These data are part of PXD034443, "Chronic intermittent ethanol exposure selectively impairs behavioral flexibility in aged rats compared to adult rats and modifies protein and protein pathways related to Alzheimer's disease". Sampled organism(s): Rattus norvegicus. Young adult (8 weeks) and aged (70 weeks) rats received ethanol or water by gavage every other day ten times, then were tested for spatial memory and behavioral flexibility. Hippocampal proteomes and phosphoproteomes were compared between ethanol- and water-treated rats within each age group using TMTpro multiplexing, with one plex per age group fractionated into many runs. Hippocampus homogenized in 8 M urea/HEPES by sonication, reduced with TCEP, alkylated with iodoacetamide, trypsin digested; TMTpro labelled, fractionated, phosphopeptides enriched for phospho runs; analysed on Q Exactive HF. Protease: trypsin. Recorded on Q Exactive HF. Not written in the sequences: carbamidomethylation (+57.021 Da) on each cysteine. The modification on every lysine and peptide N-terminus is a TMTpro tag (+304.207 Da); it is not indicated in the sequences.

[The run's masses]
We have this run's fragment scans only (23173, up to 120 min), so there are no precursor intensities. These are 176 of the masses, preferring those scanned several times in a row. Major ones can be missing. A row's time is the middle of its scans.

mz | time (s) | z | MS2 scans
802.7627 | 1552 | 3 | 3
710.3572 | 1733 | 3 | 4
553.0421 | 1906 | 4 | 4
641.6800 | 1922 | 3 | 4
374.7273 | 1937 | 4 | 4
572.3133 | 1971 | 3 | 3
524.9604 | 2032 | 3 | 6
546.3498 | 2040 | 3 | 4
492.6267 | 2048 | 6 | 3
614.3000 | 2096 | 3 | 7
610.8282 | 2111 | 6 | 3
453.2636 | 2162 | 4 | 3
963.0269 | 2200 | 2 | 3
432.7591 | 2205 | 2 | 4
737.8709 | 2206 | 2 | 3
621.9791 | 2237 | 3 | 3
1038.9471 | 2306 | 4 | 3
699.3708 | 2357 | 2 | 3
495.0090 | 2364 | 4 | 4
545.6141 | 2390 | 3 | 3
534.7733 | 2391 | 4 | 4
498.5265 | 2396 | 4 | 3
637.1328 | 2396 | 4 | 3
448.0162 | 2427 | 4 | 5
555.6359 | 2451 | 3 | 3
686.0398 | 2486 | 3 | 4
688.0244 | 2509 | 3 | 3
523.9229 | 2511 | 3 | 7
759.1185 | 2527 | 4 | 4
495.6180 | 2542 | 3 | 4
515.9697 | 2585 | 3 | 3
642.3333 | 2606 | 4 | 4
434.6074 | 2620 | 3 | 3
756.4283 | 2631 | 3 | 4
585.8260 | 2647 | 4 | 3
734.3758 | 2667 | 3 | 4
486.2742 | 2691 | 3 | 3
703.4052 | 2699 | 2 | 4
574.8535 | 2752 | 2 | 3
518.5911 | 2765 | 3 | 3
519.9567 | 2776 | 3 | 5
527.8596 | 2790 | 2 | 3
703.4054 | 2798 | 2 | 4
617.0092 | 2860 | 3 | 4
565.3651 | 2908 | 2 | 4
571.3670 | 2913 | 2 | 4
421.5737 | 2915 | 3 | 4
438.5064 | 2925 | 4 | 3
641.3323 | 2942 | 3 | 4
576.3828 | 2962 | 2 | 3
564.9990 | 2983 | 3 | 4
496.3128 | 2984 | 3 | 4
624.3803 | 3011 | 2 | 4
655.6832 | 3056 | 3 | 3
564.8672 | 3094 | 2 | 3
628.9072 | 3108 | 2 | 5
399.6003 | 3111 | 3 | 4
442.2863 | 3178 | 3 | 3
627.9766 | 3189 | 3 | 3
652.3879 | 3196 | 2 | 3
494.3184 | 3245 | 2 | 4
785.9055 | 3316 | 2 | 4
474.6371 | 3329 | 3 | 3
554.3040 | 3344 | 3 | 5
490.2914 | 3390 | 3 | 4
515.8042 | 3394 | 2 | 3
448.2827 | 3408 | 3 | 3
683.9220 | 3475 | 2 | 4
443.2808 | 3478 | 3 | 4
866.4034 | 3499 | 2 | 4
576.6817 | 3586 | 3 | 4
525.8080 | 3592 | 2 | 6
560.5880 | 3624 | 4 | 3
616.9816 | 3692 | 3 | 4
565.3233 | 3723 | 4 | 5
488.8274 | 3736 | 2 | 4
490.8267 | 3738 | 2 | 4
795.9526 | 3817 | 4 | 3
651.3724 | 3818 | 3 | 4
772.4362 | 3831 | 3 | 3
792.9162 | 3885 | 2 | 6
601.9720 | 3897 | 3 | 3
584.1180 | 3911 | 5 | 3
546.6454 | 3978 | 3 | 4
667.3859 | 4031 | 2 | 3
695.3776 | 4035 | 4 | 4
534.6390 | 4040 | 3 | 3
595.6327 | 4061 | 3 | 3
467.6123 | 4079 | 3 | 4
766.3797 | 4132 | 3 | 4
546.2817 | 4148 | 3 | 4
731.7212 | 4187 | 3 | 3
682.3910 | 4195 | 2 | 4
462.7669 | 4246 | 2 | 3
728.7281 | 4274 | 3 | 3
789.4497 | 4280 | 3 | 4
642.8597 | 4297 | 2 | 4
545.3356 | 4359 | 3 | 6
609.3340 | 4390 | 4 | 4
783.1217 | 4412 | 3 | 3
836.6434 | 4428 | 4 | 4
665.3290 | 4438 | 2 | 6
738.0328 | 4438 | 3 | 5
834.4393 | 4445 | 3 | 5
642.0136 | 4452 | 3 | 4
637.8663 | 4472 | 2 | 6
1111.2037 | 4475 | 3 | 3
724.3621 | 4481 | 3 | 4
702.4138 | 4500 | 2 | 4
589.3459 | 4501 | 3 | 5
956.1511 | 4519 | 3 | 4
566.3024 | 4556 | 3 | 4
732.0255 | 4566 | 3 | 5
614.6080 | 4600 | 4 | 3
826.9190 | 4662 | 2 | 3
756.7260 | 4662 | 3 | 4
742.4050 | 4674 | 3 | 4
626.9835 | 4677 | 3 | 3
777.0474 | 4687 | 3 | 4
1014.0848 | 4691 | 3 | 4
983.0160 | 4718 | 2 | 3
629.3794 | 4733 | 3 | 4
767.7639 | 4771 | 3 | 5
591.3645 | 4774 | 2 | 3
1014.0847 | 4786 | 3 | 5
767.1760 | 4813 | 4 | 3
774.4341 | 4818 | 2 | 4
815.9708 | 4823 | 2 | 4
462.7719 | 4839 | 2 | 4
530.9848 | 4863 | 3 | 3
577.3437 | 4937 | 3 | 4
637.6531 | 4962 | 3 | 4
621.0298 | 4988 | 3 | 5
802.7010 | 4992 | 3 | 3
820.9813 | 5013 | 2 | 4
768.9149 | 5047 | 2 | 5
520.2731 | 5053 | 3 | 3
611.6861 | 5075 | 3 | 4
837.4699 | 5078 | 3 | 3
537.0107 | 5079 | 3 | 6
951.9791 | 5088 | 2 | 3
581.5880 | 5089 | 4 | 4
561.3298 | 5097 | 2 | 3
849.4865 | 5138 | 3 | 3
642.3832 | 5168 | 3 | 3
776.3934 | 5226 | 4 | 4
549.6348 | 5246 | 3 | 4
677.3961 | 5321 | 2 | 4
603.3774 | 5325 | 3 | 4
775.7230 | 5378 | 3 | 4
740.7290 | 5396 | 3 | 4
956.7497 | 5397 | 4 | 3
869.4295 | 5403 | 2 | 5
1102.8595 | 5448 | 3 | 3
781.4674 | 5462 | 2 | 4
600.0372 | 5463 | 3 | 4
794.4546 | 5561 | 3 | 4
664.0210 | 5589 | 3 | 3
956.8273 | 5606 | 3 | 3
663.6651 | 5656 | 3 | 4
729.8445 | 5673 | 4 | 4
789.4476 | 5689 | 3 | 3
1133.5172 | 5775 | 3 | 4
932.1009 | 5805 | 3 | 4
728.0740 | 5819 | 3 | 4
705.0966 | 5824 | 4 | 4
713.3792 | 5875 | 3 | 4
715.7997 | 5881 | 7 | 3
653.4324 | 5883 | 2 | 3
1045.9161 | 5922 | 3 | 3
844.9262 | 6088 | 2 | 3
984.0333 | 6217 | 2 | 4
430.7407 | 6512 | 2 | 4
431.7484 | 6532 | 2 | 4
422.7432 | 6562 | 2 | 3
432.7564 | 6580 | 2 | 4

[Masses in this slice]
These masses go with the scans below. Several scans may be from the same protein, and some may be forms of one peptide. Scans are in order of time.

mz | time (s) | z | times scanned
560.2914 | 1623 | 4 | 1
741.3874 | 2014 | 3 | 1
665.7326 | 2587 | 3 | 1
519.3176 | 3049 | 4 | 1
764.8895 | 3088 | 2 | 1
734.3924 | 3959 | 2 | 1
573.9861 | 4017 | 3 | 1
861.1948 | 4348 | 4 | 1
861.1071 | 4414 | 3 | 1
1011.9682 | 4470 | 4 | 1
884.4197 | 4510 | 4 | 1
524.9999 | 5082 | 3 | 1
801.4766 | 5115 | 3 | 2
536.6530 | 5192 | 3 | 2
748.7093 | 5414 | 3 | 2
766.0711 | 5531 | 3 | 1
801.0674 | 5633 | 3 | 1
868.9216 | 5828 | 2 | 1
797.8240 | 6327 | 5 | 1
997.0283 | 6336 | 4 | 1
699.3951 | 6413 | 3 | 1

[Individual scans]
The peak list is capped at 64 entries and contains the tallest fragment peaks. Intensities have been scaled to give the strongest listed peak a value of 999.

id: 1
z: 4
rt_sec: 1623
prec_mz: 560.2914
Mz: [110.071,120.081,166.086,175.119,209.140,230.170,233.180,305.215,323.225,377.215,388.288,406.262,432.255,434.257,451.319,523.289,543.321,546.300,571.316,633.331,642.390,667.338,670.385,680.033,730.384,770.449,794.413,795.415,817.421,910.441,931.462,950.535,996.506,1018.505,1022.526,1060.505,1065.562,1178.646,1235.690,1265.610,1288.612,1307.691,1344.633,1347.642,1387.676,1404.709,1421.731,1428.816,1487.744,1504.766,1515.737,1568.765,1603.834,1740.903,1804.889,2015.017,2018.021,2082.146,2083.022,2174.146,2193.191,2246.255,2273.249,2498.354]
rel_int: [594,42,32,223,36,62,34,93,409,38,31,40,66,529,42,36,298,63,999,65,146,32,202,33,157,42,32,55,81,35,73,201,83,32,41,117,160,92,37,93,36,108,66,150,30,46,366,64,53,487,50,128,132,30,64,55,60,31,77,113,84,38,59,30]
Explained peaks: 571.316 is b(2); 110.071 is immonium H; 434.257 is b(1); 1504.766 is y(10)-CH4SO; 1421.731 is y(9); 543.321 is a(2); 175.119 is y(1); 670.385 is b(3); 950.535 is y(5); 1065.562 is y(6); 642.390 is a(3); 1603.834 is y(11)-CH4SO; 1568.765 is y(10); 1060.505 is b(6); 1307.691 is y(8); 305.215 is whole tag; 1178.646 is y(7); 996.506 is b(6)-CH4SO; 817.421 is b(4); 931.462 is b(5); 1804.889 is y(12); 1404.709 is y(9)-NH3; 406.262 is a(1); 1288.612 is b(8); 1740.903 is y(12)-CH4SO
Proposed peptide: EHVM[+15.9949]NEIDNNKDR
Probability: 0.99

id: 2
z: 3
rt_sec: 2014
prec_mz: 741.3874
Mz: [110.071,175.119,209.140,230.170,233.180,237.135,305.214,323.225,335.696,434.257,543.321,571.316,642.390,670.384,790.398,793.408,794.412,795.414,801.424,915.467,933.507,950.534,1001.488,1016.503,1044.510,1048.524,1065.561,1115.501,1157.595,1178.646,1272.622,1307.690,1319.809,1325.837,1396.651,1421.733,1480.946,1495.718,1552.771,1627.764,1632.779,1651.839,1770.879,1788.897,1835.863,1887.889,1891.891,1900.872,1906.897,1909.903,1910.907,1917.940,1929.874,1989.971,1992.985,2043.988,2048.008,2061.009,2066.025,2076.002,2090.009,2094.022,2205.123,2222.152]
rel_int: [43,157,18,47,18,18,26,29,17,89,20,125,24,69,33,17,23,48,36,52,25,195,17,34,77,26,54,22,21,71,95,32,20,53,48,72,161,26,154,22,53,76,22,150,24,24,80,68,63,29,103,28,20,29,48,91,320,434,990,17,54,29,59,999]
Relative to scan 1, this peptide measures about 16.00 Da lighter. Recurring here: that scan's b(2), b(3), y(1), y(5), y(6), y(7), y(8) and y(9). Shifted by that mass: scan 1's b(4) to 801.424, b(5) to 915.467, b(6) to 1044.510, b(8) to 1272.622, y(10) to 1552.771.
Explained peaks: 2222.152 is parent; 950.534 is y(5); 175.119 is y(1); 1552.771 is y(10); 1788.897 is y(12); 571.316 is b(2); 1272.622 is b(8); 434.257 is b(1); 1044.510 is b(6); 1651.839 is y(11); 1421.733 is y(9); 1178.646 is y(7); 670.384 is b(3); 1065.561 is y(6); 915.467 is b(5); 110.071 is immonium H; 801.424 is b(4); 1307.690 is y(8); 1048.524 is y(6)-NH3; 305.214 is whole tag; 933.507 is y(5)-NH3; 642.390 is a(3); 1770.879 is y(12)-H2O; 1157.595 is b(7); 543.321 is a(2); 335.696 is b(3)++
Proposed peptide: EHVMNEIDNNKDR
Probability: 0.99

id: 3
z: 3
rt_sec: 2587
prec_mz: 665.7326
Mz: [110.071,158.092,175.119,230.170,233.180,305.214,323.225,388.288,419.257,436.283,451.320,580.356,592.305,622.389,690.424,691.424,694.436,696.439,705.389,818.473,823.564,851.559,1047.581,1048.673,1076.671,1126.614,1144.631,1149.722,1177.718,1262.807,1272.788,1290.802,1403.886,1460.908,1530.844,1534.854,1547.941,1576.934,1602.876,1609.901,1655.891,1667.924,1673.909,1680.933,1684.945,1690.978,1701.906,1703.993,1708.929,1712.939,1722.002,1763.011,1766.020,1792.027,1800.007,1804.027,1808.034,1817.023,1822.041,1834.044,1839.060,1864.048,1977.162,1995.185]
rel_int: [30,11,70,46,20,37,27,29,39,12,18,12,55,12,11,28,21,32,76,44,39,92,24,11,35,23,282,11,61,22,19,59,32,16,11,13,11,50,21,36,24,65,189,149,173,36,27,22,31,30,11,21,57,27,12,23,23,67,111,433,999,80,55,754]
Explained peaks: 1995.185 is parent; 1144.631 is y(11); 851.559 is b(2); 705.389 is y(7); 175.119 is y(1); 1177.718 is b(5); 1290.802 is b(6); 592.305 is y(6); 1576.934 is y(12); 818.473 is y(8); 823.564 is a(2); 419.257 is b(1); 305.214 is whole tag; 1076.671 is b(4); 1403.886 is b(7); 1047.581 is y(10); 1126.614 is y(11)-H2O; 1703.993 is b(11)-H2O; 1262.807 is a(6); 1272.788 is b(6)-H2O; 1460.908 is b(8); 580.356 is b(5)-H2O++; 1722.002 is b(11); 1048.673 is a(4); 1149.722 is a(5); 1547.941 is b(9); 158.092 is y(1)-NH3
Proposed peptide: NKPQTILGSSSVR
Probability: 0.99

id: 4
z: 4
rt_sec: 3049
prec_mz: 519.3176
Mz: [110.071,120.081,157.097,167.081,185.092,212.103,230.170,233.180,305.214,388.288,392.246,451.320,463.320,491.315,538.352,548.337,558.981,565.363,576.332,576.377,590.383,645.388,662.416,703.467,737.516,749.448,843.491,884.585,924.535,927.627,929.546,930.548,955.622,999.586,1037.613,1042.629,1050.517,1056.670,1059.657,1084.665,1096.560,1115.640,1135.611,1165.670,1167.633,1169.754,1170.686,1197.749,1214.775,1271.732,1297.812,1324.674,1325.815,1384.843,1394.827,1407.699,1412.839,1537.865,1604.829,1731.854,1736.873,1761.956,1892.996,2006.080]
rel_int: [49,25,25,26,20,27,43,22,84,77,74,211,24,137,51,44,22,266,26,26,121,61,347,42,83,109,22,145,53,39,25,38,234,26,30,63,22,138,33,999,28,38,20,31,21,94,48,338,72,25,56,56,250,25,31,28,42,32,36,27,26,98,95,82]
Explained peaks: 1084.665 is b(4); 662.416 is y(3); 1197.749 is b(5); 565.363 is y(2); 1325.815 is b(6); 955.622 is b(3); 451.320 is y(1); 884.585 is b(2); 1056.670 is a(4); 749.448 is y(4); 1169.754 is a(5); 305.214 is whole tag; 737.516 is b(1); 645.388 is y(3)-NH3; 1297.812 is a(6); 548.337 is y(2)-NH3; 1412.839 is b(7); 927.627 is a(3); 1394.827 is b(7)-H2O; 212.103 is internal-PN; 167.081 is internal-SP-H2O; 120.081 is immonium F; 1384.843 is a(7); 157.097 is internal-SP-CO; 185.092 is internal-SP
Proposed peptide: KFAELQSPNK
Probability: 0.99

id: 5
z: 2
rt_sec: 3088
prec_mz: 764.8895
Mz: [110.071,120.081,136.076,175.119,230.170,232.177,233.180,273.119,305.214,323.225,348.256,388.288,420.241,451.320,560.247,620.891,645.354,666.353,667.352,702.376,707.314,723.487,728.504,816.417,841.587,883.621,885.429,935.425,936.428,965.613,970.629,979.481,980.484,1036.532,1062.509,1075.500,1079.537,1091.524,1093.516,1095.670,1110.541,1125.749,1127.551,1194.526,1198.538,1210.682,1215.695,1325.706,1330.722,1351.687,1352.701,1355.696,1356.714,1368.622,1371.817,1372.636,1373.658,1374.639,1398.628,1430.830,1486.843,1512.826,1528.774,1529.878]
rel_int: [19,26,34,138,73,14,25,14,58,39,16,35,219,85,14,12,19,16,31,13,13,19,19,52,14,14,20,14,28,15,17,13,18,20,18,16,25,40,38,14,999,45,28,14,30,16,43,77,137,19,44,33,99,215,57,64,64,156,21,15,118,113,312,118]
Explained peaks: 1528.774 is parent; 420.241 is b(1); 175.119 is y(1); 305.214 is whole tag; 816.417 is b(5); 1091.524 is y(9)-H2O; 136.076 is immonium Y; 120.081 is immonium F; 645.354 is b(3); 273.119 is y(2)-NH3; 979.481 is b(6); 702.376 is b(4)
Proposed peptide: DPQGNYFIDR
Probability: 0.90

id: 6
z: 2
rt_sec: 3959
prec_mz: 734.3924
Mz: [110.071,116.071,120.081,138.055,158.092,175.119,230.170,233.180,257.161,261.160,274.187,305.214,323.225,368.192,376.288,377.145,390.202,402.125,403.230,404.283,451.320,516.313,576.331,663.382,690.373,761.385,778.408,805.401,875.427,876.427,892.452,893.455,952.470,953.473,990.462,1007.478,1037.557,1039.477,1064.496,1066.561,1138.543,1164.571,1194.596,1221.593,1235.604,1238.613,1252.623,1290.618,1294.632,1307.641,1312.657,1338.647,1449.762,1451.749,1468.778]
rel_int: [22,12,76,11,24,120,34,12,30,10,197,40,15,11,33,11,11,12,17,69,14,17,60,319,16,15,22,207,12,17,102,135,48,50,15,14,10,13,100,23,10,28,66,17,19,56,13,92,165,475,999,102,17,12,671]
Explained peaks: 663.382 is y(5); 805.401 is b(5); 274.187 is y(2); 175.119 is y(1); 892.452 is y(7); 1064.496 is y(9); 120.081 is immonium F; 404.283 is b(1); 1194.596 is b(8); 576.331 is b(3); 953.473 is b(6) iso1; 952.470 is b(6); 305.214 is whole tag; 376.288 is a(1); 257.161 is y(2)-NH3; 158.092 is y(1)-NH3; 778.408 is y(6); 403.230 is y(3); 516.313 is y(4); 690.373 is b(4); 761.385 is y(6)-NH3; 1007.478 is y(8); 875.427 is y(7)-NH3; 402.125 is internal-GDND; 377.145 is internal-NDF; 390.202 is internal-FLE
Proposed peptide: VGDNDFLEVR
Probability: 0.99

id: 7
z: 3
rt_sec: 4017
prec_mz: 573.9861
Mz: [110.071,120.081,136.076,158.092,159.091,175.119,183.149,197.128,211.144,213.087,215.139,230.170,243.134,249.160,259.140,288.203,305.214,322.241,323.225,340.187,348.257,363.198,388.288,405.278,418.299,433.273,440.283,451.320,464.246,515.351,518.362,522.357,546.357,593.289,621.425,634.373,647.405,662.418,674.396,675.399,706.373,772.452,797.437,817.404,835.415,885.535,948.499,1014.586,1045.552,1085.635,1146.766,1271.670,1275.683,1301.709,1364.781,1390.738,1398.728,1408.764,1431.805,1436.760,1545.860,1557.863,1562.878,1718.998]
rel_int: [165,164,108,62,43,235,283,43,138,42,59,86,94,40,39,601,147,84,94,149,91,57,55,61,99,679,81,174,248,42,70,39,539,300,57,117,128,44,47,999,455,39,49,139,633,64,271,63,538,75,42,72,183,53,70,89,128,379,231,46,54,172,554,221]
Explained peaks: 675.399 is b(3); 433.273 is b(1); 835.415 is y(7); 546.357 is b(2); 1045.552 is y(9); 706.373 is y(6); 593.289 is y(5); 183.149 is internal-PL-CO; 948.499 is y(8); 464.246 is y(4); 175.119 is y(1); 340.187 is internal-LEP; 305.214 is whole tag; 817.404 is y(7)-H2O; 211.144 is internal-PL; 647.405 is a(3); 243.134 is internal-LE; 518.362 is a(2); 885.535 is b(5); 1014.586 is b(6); 158.092 is y(1)-NH3; 405.278 is a(1); 215.139 is internal-LE-CO; 363.198 is y(3); 772.452 is b(4); 259.140 is y(2)-NH3
Proposed peptide: QLEPLELETSTR
Probability: 0.99

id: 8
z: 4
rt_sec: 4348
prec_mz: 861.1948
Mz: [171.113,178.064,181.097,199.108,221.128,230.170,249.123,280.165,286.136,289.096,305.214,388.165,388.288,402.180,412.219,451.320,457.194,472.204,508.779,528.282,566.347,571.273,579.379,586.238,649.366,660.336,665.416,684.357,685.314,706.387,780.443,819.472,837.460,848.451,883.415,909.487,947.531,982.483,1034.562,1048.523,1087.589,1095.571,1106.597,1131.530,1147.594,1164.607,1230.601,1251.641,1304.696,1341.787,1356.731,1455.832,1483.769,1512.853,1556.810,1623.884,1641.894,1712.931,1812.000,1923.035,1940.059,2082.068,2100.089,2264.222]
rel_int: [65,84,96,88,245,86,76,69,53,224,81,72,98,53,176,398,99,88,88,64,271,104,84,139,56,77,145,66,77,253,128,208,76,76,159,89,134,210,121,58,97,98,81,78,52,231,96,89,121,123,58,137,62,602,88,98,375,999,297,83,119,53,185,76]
Explained peaks: 451.320 is y(1); 706.387 is b(5); 1164.607 is y(7); 819.472 is b(6); 586.238 is internal-PTEEE; 947.531 is b(7); 1034.562 is b(8); 1304.696 is b(11); 457.194 is internal-PTEE; 1087.589 is b(9)-H2O; 1251.641 is y(8); 579.379 is y(2); 305.214 is whole tag; 837.460 is y(4); 649.366 is b(4)
Proposed peptide: MVGGGLQSAQASVPTEEELSPTEEEQK via the M+2 peak
Probability: 0.90

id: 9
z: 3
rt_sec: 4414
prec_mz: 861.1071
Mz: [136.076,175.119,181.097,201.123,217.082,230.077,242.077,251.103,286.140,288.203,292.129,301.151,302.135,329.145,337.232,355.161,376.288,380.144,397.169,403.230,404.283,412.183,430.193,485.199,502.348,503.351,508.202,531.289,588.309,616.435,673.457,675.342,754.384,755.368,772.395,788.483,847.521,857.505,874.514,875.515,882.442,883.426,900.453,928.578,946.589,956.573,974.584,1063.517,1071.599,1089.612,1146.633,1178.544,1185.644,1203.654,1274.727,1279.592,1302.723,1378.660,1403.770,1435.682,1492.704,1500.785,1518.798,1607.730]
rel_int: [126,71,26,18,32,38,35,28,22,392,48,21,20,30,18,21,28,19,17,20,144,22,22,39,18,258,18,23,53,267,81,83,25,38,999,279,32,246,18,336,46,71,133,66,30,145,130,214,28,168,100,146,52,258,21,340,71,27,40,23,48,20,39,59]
Explained peaks: 772.395 is y(8); 288.203 is y(2); 1279.592 is y(12); 875.515 is b(6); 788.483 is b(5); 616.435 is b(3); 503.351 is b(2); 1203.654 is b(10); 857.505 is b(6)-H2O; 1063.517 is y(10); 1089.612 is b(8); 1178.544 is y(11); 956.573 is b(7)-H2O; 404.283 is b(1); 900.453 is y(9); 974.584 is b(7); 136.076 is immonium Y; 1146.633 is b(9); 675.342 is y(7); 673.457 is b(4); 1302.723 is b(11); 175.119 is y(1); 883.426 is y(9)-NH3; 1607.730 is y(16); 588.309 is y(6); 1185.644 is b(10)-H2O; 1492.704 is y(15); 292.129 is internal-YQ; 882.442 is y(9)-H2O; 1403.770 is b(12); 485.199 is internal-PSGGAD; 1518.798 is b(13); 755.368 is y(8)-NH3; 230.077 is internal-DGG; 847.521 is a(6); 217.082 is internal-TD; 946.589 is a(7); 329.145 is internal-VDGG; 376.288 is a(1); 1071.599 is b(8)-H2O; 1378.660 is y(13); 754.384 is y(8)-H2O; 531.289 is y(5); 1435.682 is y(14); 286.140 is internal-LGD; 1274.727 is a(11); 302.135 is internal-DSV; 403.230 is y(3); 1500.785 is b(13)-H2O; 380.144 is internal-TDY; 508.202 is internal-TDYQ; 201.123 is internal-VT
Proposed peptide: VVLGDSVDGGVTDYQPSGGADIR
Probability: 0.99

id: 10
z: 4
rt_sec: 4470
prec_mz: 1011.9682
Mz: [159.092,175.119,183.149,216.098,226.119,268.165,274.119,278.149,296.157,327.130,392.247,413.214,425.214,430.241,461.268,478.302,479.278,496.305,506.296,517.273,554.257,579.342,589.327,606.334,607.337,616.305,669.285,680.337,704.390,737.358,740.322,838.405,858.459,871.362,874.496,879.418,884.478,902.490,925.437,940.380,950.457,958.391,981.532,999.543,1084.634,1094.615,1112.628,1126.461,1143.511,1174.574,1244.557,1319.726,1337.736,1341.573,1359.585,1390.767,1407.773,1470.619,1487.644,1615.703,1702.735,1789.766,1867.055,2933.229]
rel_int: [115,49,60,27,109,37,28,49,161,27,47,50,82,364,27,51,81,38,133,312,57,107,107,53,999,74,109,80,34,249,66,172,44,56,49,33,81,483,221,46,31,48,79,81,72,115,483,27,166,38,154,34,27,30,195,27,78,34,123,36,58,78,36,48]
Explained peaks: 607.337 is b(3); 902.490 is b(6); 1112.628 is b(8); 430.241 is y(4); 517.273 is y(5); 737.358 is y(7); 925.437 is y(9); 1359.585 is y(13); 838.405 is y(8); 1143.511 is y(11); 1244.557 is y(12); 506.296 is internal-PPTPL; 1487.644 is y(14); 1094.615 is b(8)-H2O; 159.092 is immonium W; 226.119 is internal-QP; 669.285 is internal-PQAQED; 579.342 is a(3); 589.327 is b(3)-H2O; 425.214 is internal-PQAQ; 884.478 is b(6)-H2O; 479.278 is b(2); 999.543 is b(7); 680.337 is y(6); 981.532 is b(7)-H2O; 1789.766 is y(17); 1084.634 is a(8); 1702.735 is y(16); 554.257 is internal-PQAQE; 413.214 is y(4)-NH3; 874.496 is a(6); 175.119 is y(1); 2933.229 is y(27); 392.247 is b(1); 1615.703 is y(15); 1319.726 is b(10)-H2O; 1470.619 is y(14)-NH3; 704.390 is b(4); 1341.573 is y(13)-H2O; 274.119 is internal-SW; 216.098 is internal-SQ; 1390.767 is b(11)-H2O; 461.268 is b(2)-H2O; 1337.736 is b(10)
Proposed peptide: SSQPPTPLPQAQEDAMSWSSQQDTMSSTGYSPGTR
Probability: 0.99

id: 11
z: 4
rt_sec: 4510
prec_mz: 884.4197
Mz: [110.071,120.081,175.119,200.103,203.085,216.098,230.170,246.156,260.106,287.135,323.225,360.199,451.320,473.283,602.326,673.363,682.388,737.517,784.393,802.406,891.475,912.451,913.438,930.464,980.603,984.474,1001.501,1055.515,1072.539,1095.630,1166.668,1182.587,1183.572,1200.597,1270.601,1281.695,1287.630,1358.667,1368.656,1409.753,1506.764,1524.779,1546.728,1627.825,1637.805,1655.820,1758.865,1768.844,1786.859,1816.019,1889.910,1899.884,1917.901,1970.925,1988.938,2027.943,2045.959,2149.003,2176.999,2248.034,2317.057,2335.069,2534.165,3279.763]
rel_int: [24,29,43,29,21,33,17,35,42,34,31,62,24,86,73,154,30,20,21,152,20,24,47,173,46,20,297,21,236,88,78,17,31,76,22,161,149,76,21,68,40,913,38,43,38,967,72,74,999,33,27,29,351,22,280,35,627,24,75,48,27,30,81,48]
Explained peaks: 1786.859 is b(10); 1655.820 is b(9); 1524.779 is b(8); 2045.959 is b(13); 1917.901 is b(11); 1001.501 is y(9); 1988.938 is b(12); 1072.539 is y(10); 930.464 is y(8); 1281.695 is b(6); 673.363 is y(6); 802.406 is y(7); 1287.630 is y(12); 1095.630 is b(4); 473.283 is y(4); 2534.165 is b(18); 1166.668 is b(5); 1200.597 is y(11); 1358.667 is y(13); 2176.999 is b(14); 1768.844 is b(10)-H2O; 602.326 is y(5); 1758.865 is a(10); 1409.753 is b(7); 360.199 is y(3); 2248.034 is b(15); 913.438 is y(8)-NH3; 980.603 is b(3); 1627.825 is a(9); 175.119 is y(1); 260.106 is internal-MAG; 1506.764 is b(8)-H2O; 1546.728 is y(15); 1637.805 is b(9)-H2O; 2027.943 is b(13)-H2O; 246.156 is y(2); 287.135 is internal-ASQ; 216.098 is internal-SQ; 1183.572 is y(11)-NH3; 2335.069 is b(16); 1899.884 is b(11)-H2O; 200.103 is internal-QA; 2317.057 is b(16)-H2O; 1889.910 is a(11); 912.451 is y(8)-H2O; 2149.003 is a(14); 1970.925 is b(12)-H2O; 1270.601 is y(12)-NH3; 784.393 is y(7)-H2O; 1055.515 is y(10)-NH3; 203.085 is internal-MA; 737.517 is b(1); 984.474 is y(9)-NH3; 1182.587 is y(11)-H2O
Proposed peptide: KQDDADQDMMMAGMASQAAQEAELNAR
Probability: 0.99

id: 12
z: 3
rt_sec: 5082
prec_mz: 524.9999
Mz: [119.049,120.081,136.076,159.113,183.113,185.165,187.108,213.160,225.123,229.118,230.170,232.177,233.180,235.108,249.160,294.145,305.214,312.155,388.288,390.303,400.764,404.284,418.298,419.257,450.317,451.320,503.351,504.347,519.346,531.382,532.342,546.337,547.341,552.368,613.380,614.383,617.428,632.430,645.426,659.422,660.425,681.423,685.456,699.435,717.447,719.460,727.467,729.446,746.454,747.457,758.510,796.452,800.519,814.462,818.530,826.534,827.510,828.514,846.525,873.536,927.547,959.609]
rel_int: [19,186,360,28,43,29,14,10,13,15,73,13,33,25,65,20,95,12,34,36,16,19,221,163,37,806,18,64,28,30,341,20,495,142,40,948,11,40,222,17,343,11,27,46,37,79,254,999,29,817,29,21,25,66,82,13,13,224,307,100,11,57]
Explained peaks: 729.446 is b(4)-H2O; 614.383 is y(2); 747.457 is b(4); 451.320 is y(1); 547.341 is b(2); 136.076 is immonium Y; 660.425 is b(3); 846.525 is b(5); 727.467 is y(3); 828.514 is b(5)-H2O; 418.298 is b(1); 305.214 is whole tag; 818.530 is a(5); 719.460 is a(4); 959.609 is b(6); 632.430 is a(3); 390.303 is a(1); 185.165 is internal-VL-CO; 519.346 is a(2); 159.113 is internal-SV-CO; 187.108 is internal-SV; 826.534 is y(4); 213.160 is internal-VL
Proposed peptide: LELSVLYK
Probability: 0.99

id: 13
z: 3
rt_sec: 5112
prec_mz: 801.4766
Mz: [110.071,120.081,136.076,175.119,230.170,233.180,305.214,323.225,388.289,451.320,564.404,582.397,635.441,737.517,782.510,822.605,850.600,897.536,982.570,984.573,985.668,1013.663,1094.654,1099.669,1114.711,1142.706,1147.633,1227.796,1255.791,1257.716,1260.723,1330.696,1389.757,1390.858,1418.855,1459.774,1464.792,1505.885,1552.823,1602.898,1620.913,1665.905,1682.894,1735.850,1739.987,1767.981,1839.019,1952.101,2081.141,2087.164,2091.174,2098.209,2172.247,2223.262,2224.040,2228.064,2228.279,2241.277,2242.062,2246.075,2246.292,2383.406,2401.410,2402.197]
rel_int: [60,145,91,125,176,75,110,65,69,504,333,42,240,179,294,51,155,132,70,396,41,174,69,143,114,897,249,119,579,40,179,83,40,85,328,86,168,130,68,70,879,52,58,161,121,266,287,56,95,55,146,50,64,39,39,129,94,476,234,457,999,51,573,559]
Explained peaks: 1142.706 is b(4); 1620.913 is b(8); 1255.791 is b(5); 451.320 is y(1); 984.573 is y(6); 564.404 is y(2); 1418.855 is b(6); 782.510 is y(4); 1839.019 is b(10); 1767.981 is b(9); 1147.633 is y(7); 635.441 is y(3); 737.517 is b(1); 1260.723 is y(8); 1013.663 is b(3); 850.600 is b(2); 120.081 is immonium F; 897.536 is y(5); 1505.885 is b(7); 1739.987 is a(9); 1227.796 is a(5); 1114.711 is a(4); 305.214 is whole tag; 136.076 is immonium Y; 1390.858 is a(6); 1602.898 is b(8)-H2O; 1552.823 is y(10); 1952.101 is b(11); 1665.905 is y(11); 822.605 is a(2); 985.668 is a(3); 1389.757 is y(9)
Proposed peptide: KIYEIYSDFALK
Probability: 0.99

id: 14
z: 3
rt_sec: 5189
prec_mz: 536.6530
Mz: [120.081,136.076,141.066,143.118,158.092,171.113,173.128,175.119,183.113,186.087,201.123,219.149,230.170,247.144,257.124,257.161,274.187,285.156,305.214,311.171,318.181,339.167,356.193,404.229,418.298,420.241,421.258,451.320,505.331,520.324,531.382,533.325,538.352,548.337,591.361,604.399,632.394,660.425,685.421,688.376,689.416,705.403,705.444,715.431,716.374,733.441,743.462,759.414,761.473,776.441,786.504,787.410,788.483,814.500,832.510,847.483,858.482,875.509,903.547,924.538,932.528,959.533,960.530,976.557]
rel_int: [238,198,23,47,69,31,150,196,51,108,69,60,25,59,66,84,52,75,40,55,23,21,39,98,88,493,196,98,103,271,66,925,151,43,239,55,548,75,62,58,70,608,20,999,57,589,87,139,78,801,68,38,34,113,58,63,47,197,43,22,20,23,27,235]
Explained peaks: 715.431 is b(4)-H2O; 533.325 is b(2); 776.441 is y(7); 705.403 is y(6); 733.441 is b(4); 632.394 is b(3); 420.241 is b(1); 520.324 is y(4); 591.361 is y(5); 120.081 is immonium F; 976.557 is y(9); 875.509 is y(8); 175.119 is y(1); 421.258 is y(3); 173.128 is internal-VT-CO; 759.414 is y(7)-NH3; 814.500 is b(5)-H2O; 186.087 is internal-AN; 505.331 is a(2); 404.229 is y(3)-NH3; 257.161 is y(2)-NH3; 285.156 is internal-VAN; 158.092 is y(1)-NH3; 201.123 is internal-VT; 257.124 is internal-ANA; 219.149 is internal-VF-CO; 247.144 is internal-VF; 688.376 is y(6)-NH3; 832.510 is b(5); 604.399 is a(3); 274.187 is y(2); 183.113 is internal-VT-H2O; 143.118 is internal-VA-CO; 858.482 is y(8)-NH3; 903.547 is b(6); 305.214 is whole tag; 356.193 is internal-VANA; 171.113 is internal-VA; 960.530 is y(9)-NH3 iso1; 318.181 is internal-AVF; 959.533 is y(9)-NH3; 705.444 is a(4)
Proposed peptide: DIVTVANAVFVR
Probability: 0.99

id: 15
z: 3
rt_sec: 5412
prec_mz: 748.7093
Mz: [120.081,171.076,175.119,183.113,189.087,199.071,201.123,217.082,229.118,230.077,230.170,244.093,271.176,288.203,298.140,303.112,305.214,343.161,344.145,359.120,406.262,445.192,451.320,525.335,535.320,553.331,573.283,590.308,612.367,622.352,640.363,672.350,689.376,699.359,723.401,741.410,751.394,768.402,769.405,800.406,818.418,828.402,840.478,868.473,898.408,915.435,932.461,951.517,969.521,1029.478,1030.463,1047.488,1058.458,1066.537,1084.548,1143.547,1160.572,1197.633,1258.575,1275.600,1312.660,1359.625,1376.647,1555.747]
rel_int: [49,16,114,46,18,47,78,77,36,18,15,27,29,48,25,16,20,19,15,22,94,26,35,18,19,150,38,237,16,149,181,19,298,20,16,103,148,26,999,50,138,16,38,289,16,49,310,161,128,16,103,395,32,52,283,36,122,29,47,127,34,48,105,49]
Explained peaks: 769.405 is b(4); 1047.488 is y(9); 932.461 is y(8); 689.376 is y(6); 868.473 is b(5); 1084.548 is b(7); 590.308 is y(5); 640.363 is b(3); 951.517 is b(6)-H2O; 553.331 is b(2); 622.352 is b(3)-H2O; 751.394 is b(4)-H2O; 818.418 is y(7); 969.521 is b(6); 1275.600 is y(11); 1160.572 is y(10); 175.119 is y(1); 1376.647 is y(12); 1030.463 is y(9)-NH3; 741.410 is a(4); 406.262 is b(1); 201.123 is internal-VT; 217.082 is internal-SE; 1066.537 is b(7)-H2O; 800.406 is y(7)-H2O; 120.081 is immonium F; 1555.747 is b(11); 915.435 is y(8)-NH3; 1359.625 is y(12)-NH3; 288.203 is y(2); 1258.575 is y(11)-NH3; 199.071 is internal-SE-H2O; 183.113 is internal-VT-H2O; 573.283 is y(5)-NH3; 840.478 is a(5); 1143.547 is y(10)-NH3; 229.118 is internal-EV; 1312.660 is b(9); 271.176 is y(2)-NH3; 1197.633 is b(8); 244.093 is internal-NE; 445.192 is internal-EVTD; 359.120 is internal-DNE; 305.214 is whole tag; 343.161 is internal-LDN; 672.350 is y(6)-NH3; 535.320 is b(2)-H2O; 230.077 is internal-DN; 189.087 is internal-SE-CO; 525.335 is a(2); 612.367 is a(3); 1029.478 is y(9)-H2O; 303.112 is internal-NGM; 344.145 is internal-DLD
Proposed peptide: TFSEVTDLDNEVNGMLR
Probability: 0.99

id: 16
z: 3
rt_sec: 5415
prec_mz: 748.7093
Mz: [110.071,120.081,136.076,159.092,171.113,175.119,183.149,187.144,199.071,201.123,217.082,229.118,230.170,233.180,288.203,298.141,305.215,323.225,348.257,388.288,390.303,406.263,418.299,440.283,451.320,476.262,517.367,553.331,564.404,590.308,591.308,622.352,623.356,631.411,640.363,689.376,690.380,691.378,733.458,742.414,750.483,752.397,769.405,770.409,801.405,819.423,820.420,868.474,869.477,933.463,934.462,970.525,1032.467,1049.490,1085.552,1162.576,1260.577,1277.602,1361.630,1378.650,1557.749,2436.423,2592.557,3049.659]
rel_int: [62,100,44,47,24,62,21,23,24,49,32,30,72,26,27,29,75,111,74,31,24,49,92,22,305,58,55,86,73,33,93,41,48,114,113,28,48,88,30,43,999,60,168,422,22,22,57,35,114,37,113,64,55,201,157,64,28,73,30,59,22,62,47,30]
Same precursor as scan 15 and at about the same time. Recurring here: scan 15's b(2), b(3), b(4), b(5), y(1), y(2), y(5) and y(6).
Explained peaks: 769.405 is b(4); 640.363 is b(3); 120.081 is immonium F; 553.331 is b(2); 305.215 is whole tag; 175.119 is y(1); 476.262 is y(4); 406.263 is b(1); 622.352 is b(3)-H2O; 868.474 is b(5); 590.308 is y(5); 689.376 is y(6); 288.203 is y(2)
Proposed peptide: TFSEVTDLDNEVNGMLR
Probability: 0.99

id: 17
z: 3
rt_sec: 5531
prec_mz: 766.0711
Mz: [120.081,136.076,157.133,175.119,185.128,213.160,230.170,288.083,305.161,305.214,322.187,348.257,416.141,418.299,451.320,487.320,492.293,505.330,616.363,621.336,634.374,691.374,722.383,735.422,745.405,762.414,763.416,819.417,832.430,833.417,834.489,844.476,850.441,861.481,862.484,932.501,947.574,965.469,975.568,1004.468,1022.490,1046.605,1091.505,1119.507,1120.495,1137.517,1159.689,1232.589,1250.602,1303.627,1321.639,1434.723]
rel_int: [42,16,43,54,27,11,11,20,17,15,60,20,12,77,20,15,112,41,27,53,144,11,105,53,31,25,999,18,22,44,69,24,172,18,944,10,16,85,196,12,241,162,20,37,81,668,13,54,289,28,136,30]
Explained peaks: 763.416 is b(4); 862.484 is b(5); 1137.517 is y(10); 1250.602 is y(11); 1022.490 is y(9); 975.568 is b(6); 850.441 is y(7); 1046.605 is b(7); 634.374 is b(3); 1321.639 is y(12); 492.293 is y(4); 722.383 is y(6); 965.469 is y(8); 1120.495 is y(10)-NH3; 418.299 is b(1); 834.489 is a(5); 322.187 is y(2); 1232.589 is y(11)-H2O; 175.119 is y(1); 735.422 is a(4); 621.336 is y(5); 833.417 is y(7)-NH3; 157.133 is internal-LA-CO; 120.081 is immonium F; 505.330 is b(2); 1119.507 is y(10)-H2O; 745.405 is b(4)-H2O; 1434.723 is y(13); 1303.627 is y(12)-H2O; 616.363 is b(3)-H2O; 185.128 is internal-LA; 844.476 is b(5)-H2O; 832.430 is y(7)-H2O; 288.083 is internal-N[+0.9840]GD; 305.161 is y(2)-NH3; 947.574 is a(6); 487.320 is b(2)-H2O; 305.214 is whole tag; 1159.689 is b(8); 416.141 is internal-N[+0.9840]GDQ; 213.160 is internal-VL
Proposed peptide: LSEEVLALN[+0.9840]GDQTEGIFR
Probability: 0.99

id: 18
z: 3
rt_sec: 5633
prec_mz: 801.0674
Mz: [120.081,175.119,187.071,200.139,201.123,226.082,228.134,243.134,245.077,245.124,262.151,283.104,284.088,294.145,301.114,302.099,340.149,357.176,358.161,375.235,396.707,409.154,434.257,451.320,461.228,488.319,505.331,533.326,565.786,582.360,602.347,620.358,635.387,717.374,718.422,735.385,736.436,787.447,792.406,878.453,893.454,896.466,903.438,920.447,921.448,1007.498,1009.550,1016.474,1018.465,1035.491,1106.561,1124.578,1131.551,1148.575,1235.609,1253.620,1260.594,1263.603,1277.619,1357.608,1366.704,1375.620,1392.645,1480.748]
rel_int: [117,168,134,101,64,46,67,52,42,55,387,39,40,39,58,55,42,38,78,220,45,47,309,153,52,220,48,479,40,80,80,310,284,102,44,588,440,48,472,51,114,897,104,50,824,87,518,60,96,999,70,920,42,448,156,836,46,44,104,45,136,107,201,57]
Explained peaks: 1035.491 is b(7); 1124.578 is y(9); 896.466 is y(7); 1253.620 is y(10); 921.448 is b(6); 735.385 is b(4); 1009.550 is y(8); 533.326 is b(2); 792.406 is b(5); 1148.575 is b(8); 736.436 is y(6); 262.151 is y(2); 620.358 is b(3); 434.257 is b(1); 635.387 is y(5); 375.235 is y(3); 488.319 is y(4); 1392.645 is b(10); 175.119 is y(1); 1235.609 is y(10)-H2O; 1366.704 is y(11); 187.071 is internal-GE; 120.081 is immonium F; 893.454 is a(6); 1375.620 is b(10)-NH3; 1277.619 is b(9); 903.438 is b(6)-H2O; 717.374 is b(4)-H2O; 200.139 is internal-NL-CO; 1018.465 is b(7)-NH3; 1007.498 is a(7); 602.347 is b(3)-H2O; 358.161 is internal-LED; 1106.561 is y(9)-H2O; 228.134 is internal-NL; 201.123 is internal-IS; 301.114 is internal-GEN; 1480.748 is y(12); 302.099 is internal-DGE; 245.124 is y(2)-NH3; 243.134 is internal-LE; 878.453 is y(7)-H2O; 505.331 is a(2); 409.154 is internal-CTF; 1260.594 is b(9)-NH3; 718.422 is y(6)-H2O; 1131.551 is b(8)-NH3; 245.077 is internal-ED; 340.149 is internal-LED-H2O; 284.088 is internal-DGE-H2O; 283.104 is internal-GEN-H2O; 357.176 is internal-ENL
Proposed peptide: EVSDGENLEDLCTFLISR
Probability: 0.99

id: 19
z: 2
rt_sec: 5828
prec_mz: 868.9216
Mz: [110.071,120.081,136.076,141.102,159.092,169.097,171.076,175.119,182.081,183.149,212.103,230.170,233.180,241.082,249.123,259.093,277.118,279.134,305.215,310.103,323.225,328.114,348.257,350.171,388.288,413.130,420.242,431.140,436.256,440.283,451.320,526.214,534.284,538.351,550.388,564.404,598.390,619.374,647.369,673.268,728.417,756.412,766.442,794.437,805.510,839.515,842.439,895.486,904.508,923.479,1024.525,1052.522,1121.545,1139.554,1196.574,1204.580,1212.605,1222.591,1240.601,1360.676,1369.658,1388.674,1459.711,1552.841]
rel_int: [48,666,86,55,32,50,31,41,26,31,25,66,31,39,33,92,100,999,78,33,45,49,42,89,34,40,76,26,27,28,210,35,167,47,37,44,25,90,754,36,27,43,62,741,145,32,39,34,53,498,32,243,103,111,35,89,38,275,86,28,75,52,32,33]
Explained peaks: 279.134 is y(2); 647.369 is b(3); 794.437 is b(4); 120.081 is immonium F; 923.479 is b(5); 1222.591 is b(8)-H2O; 1052.522 is b(6); 534.284 is b(2); 1139.554 is b(7); 1121.545 is b(7)-H2O; 277.118 is internal-FE; 259.093 is internal-EE; 619.374 is a(3); 350.171 is y(3); 136.076 is immonium Y; 1240.601 is b(8); 305.215 is whole tag; 420.242 is b(1); 1369.658 is b(9)-H2O; 766.442 is a(4); 141.102 is internal-AP-CO; 169.097 is internal-AP; 241.082 is internal-EE-H2O; 1212.605 is a(8); 895.486 is a(5); 249.123 is internal-TF; 1024.525 is a(6); 182.081 is y(1)
Proposed peptide: DNLFEESTFAPY
Probability: 0.99

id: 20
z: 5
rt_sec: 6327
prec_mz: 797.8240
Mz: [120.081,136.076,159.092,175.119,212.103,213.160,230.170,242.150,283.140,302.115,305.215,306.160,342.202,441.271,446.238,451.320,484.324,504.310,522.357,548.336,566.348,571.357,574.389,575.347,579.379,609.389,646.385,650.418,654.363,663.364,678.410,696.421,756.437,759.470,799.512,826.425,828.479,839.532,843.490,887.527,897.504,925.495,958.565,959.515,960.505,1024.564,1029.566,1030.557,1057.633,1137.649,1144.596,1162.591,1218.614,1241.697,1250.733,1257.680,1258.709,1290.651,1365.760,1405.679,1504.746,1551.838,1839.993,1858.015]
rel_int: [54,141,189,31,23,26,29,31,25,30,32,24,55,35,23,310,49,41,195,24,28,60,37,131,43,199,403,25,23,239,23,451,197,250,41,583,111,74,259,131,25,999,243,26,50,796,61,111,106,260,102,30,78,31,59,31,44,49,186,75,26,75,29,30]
Explained peaks: 646.385 is b(4); 759.470 is b(5); 958.565 is b(7); 756.437 is y(7); 887.527 is b(6); 575.347 is b(3); 1057.633 is b(8); 571.357 is y(5); 484.324 is y(4); 1258.709 is b(10); 504.310 is b(2); 305.215 is whole tag; 242.150 is internal-AAV; 175.119 is y(1); 1839.993 is b(16)-NH3
Proposed peptide: AQAALQAVNSVQSGNLALAASAAAVDAGMAMAGQSPVLR
Probability: 0.90

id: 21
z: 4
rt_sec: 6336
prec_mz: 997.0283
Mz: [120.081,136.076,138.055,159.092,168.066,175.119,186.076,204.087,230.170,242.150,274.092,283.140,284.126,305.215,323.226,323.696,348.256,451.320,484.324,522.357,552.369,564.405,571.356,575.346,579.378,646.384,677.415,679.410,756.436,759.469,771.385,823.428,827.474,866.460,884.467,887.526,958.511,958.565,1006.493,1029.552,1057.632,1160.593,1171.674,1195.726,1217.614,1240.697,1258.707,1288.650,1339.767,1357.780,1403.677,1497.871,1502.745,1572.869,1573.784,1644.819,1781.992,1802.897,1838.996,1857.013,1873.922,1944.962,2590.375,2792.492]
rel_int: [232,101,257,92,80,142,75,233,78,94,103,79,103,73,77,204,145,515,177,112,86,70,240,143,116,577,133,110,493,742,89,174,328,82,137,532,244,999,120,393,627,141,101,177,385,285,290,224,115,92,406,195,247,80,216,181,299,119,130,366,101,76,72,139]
Same neutral mass as scan 20, at another charge and at about the same time. Shared peaks include that scan's b(6), b(7), b(8), b(10), y(1), y(4), y(5) and y(7).
Explained peaks: 958.565 is b(7); 759.469 is b(5); 1057.632 is b(8); 646.384 is b(4); 887.526 is b(6); 756.436 is y(7); 1403.677 is y(14); 1029.552 is y(10); 1217.614 is y(12); 1857.013 is b(16); 827.474 is y(8); 1258.707 is b(10); 1240.697 is b(10)-H2O; 1502.745 is y(15); 958.511 is y(9); 571.356 is y(5); 1288.650 is y(13); 1573.784 is y(16); 1644.819 is y(17); 484.324 is y(4); 348.256 is a(1); 575.346 is b(3); 175.119 is y(1); 1160.593 is y(11); 1838.996 is b(16)-H2O; 1802.897 is y(19); 1339.767 is b(11)-H2O; 1171.674 is b(9); 1873.922 is y(20); 242.150 is internal-LQ; 1357.780 is b(11); 1572.869 is b(13); 1944.962 is y(21); 305.215 is whole tag
Proposed peptide: AQAALQAVNSVQSGNLALAASAAAVDAGMAMAGQSPVLR
Probability: 0.99

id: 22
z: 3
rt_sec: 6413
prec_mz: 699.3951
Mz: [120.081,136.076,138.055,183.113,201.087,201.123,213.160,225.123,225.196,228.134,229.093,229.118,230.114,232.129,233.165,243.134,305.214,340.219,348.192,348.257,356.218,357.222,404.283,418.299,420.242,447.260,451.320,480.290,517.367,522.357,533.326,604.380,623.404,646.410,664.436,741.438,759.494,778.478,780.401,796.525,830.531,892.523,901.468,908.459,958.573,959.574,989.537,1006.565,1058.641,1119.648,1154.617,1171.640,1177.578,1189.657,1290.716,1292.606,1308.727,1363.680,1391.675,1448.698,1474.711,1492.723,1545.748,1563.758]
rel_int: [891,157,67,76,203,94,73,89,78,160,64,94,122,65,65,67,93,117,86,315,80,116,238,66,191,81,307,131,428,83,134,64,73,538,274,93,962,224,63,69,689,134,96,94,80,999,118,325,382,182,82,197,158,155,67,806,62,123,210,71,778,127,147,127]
Explained peaks: 120.081 is immonium F; 517.367 is b(2); 1006.565 is b(6); 664.436 is b(3); 404.283 is b(1); 778.478 is b(4); 1119.648 is b(7); 1189.657 is b(8)-NH3; 892.523 is b(5); 989.537 is b(6)-NH3; 305.214 is whole tag; 348.192 is internal-LSF; 447.260 is internal-SFIV; 232.129 is y(2)
Proposed peptide: VLFNNNLSFIVVEANV
Probability: 0.99

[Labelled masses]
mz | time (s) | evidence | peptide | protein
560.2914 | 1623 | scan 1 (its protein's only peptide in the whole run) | EHVM[+15.9949]NEIDNNKDR | Nucb2 (rests on one peptide)
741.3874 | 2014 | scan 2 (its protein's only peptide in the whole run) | EHVMNEIDNNKDR | Nucb2 (rests on one peptide)
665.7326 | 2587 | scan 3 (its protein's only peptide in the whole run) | NKPQTILGSSSVR | Arhgef28 (rests on one peptide)
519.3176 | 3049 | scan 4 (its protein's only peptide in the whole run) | KFAELQSPNK | Cndp2 (rests on one peptide)
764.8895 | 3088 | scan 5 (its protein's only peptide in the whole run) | DPQGNYFIDR | Kctd6 (rests on one peptide)
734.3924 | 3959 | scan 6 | VGDNDFLEVR | Gtpbp1
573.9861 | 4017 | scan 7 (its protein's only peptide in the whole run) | QLEPLELETSTR | Crhbp (rests on one peptide)
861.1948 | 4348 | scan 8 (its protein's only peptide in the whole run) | MVGGGLQSAQASVPTEEELSPTEEEQK via the M+2 peak | Ptpn1 (rests on one peptide)
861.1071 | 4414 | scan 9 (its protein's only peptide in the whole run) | VVLGDSVDGGVTDYQPSGGADIR | Camlg (rests on one peptide)
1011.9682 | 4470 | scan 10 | SSQPPTPLPQAQEDAMSWSSQQDTMSSTGYSPGTR | Arhgap39
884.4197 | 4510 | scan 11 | KQDDADQDMMMAGMASQAAQEAELNAR | Lamc1
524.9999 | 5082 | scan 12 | LELSVLYK | Otub1
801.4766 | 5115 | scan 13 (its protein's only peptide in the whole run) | KIYEIYSDFALK | Trappc4 (rests on one peptide)
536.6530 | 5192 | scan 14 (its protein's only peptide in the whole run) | DIVTVANAVFVR | Serpine2 (rests on one peptide)
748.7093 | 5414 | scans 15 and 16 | TFSEVTDLDNEVNGMLR | Lamc1
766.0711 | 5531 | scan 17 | LSEEVLALN[+0.9840]GDQTEGIFR | Arhgap39
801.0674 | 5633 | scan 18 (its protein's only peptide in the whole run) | EVSDGENLEDLCTFLISR | Pik3c3 (rests on one peptide)
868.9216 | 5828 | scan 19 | DNLFEESTFAPY | Rtn1
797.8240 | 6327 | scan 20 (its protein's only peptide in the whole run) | AQAALQAVNSVQSGNLALAASAAAVDAGMAMAGQSPVLR | Ptbp1 (rests on one peptide)
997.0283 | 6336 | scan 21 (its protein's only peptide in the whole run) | AQAALQAVNSVQSGNLALAASAAAVDAGMAMAGQSPVLR | Ptbp1 (rests on one peptide)
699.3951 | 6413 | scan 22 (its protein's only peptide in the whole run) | VLFNNNLSFIVVEANV | Hnmt (rests on one peptide)

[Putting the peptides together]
- Scans 10 and 17: 2 peptides of Rho GTPase-activating protein 39 (Arhgap39, A6HSD4). These scans cover residues 456-490 and 941-958 of its 1203 residues.
- Scans 11, 15 and 16: 2 peptides of Laminin subunit gamma-1 (Lamc1, F1MAA7). These scans cover residues 1448-1464 and 1476-1502 of its 1607 residues.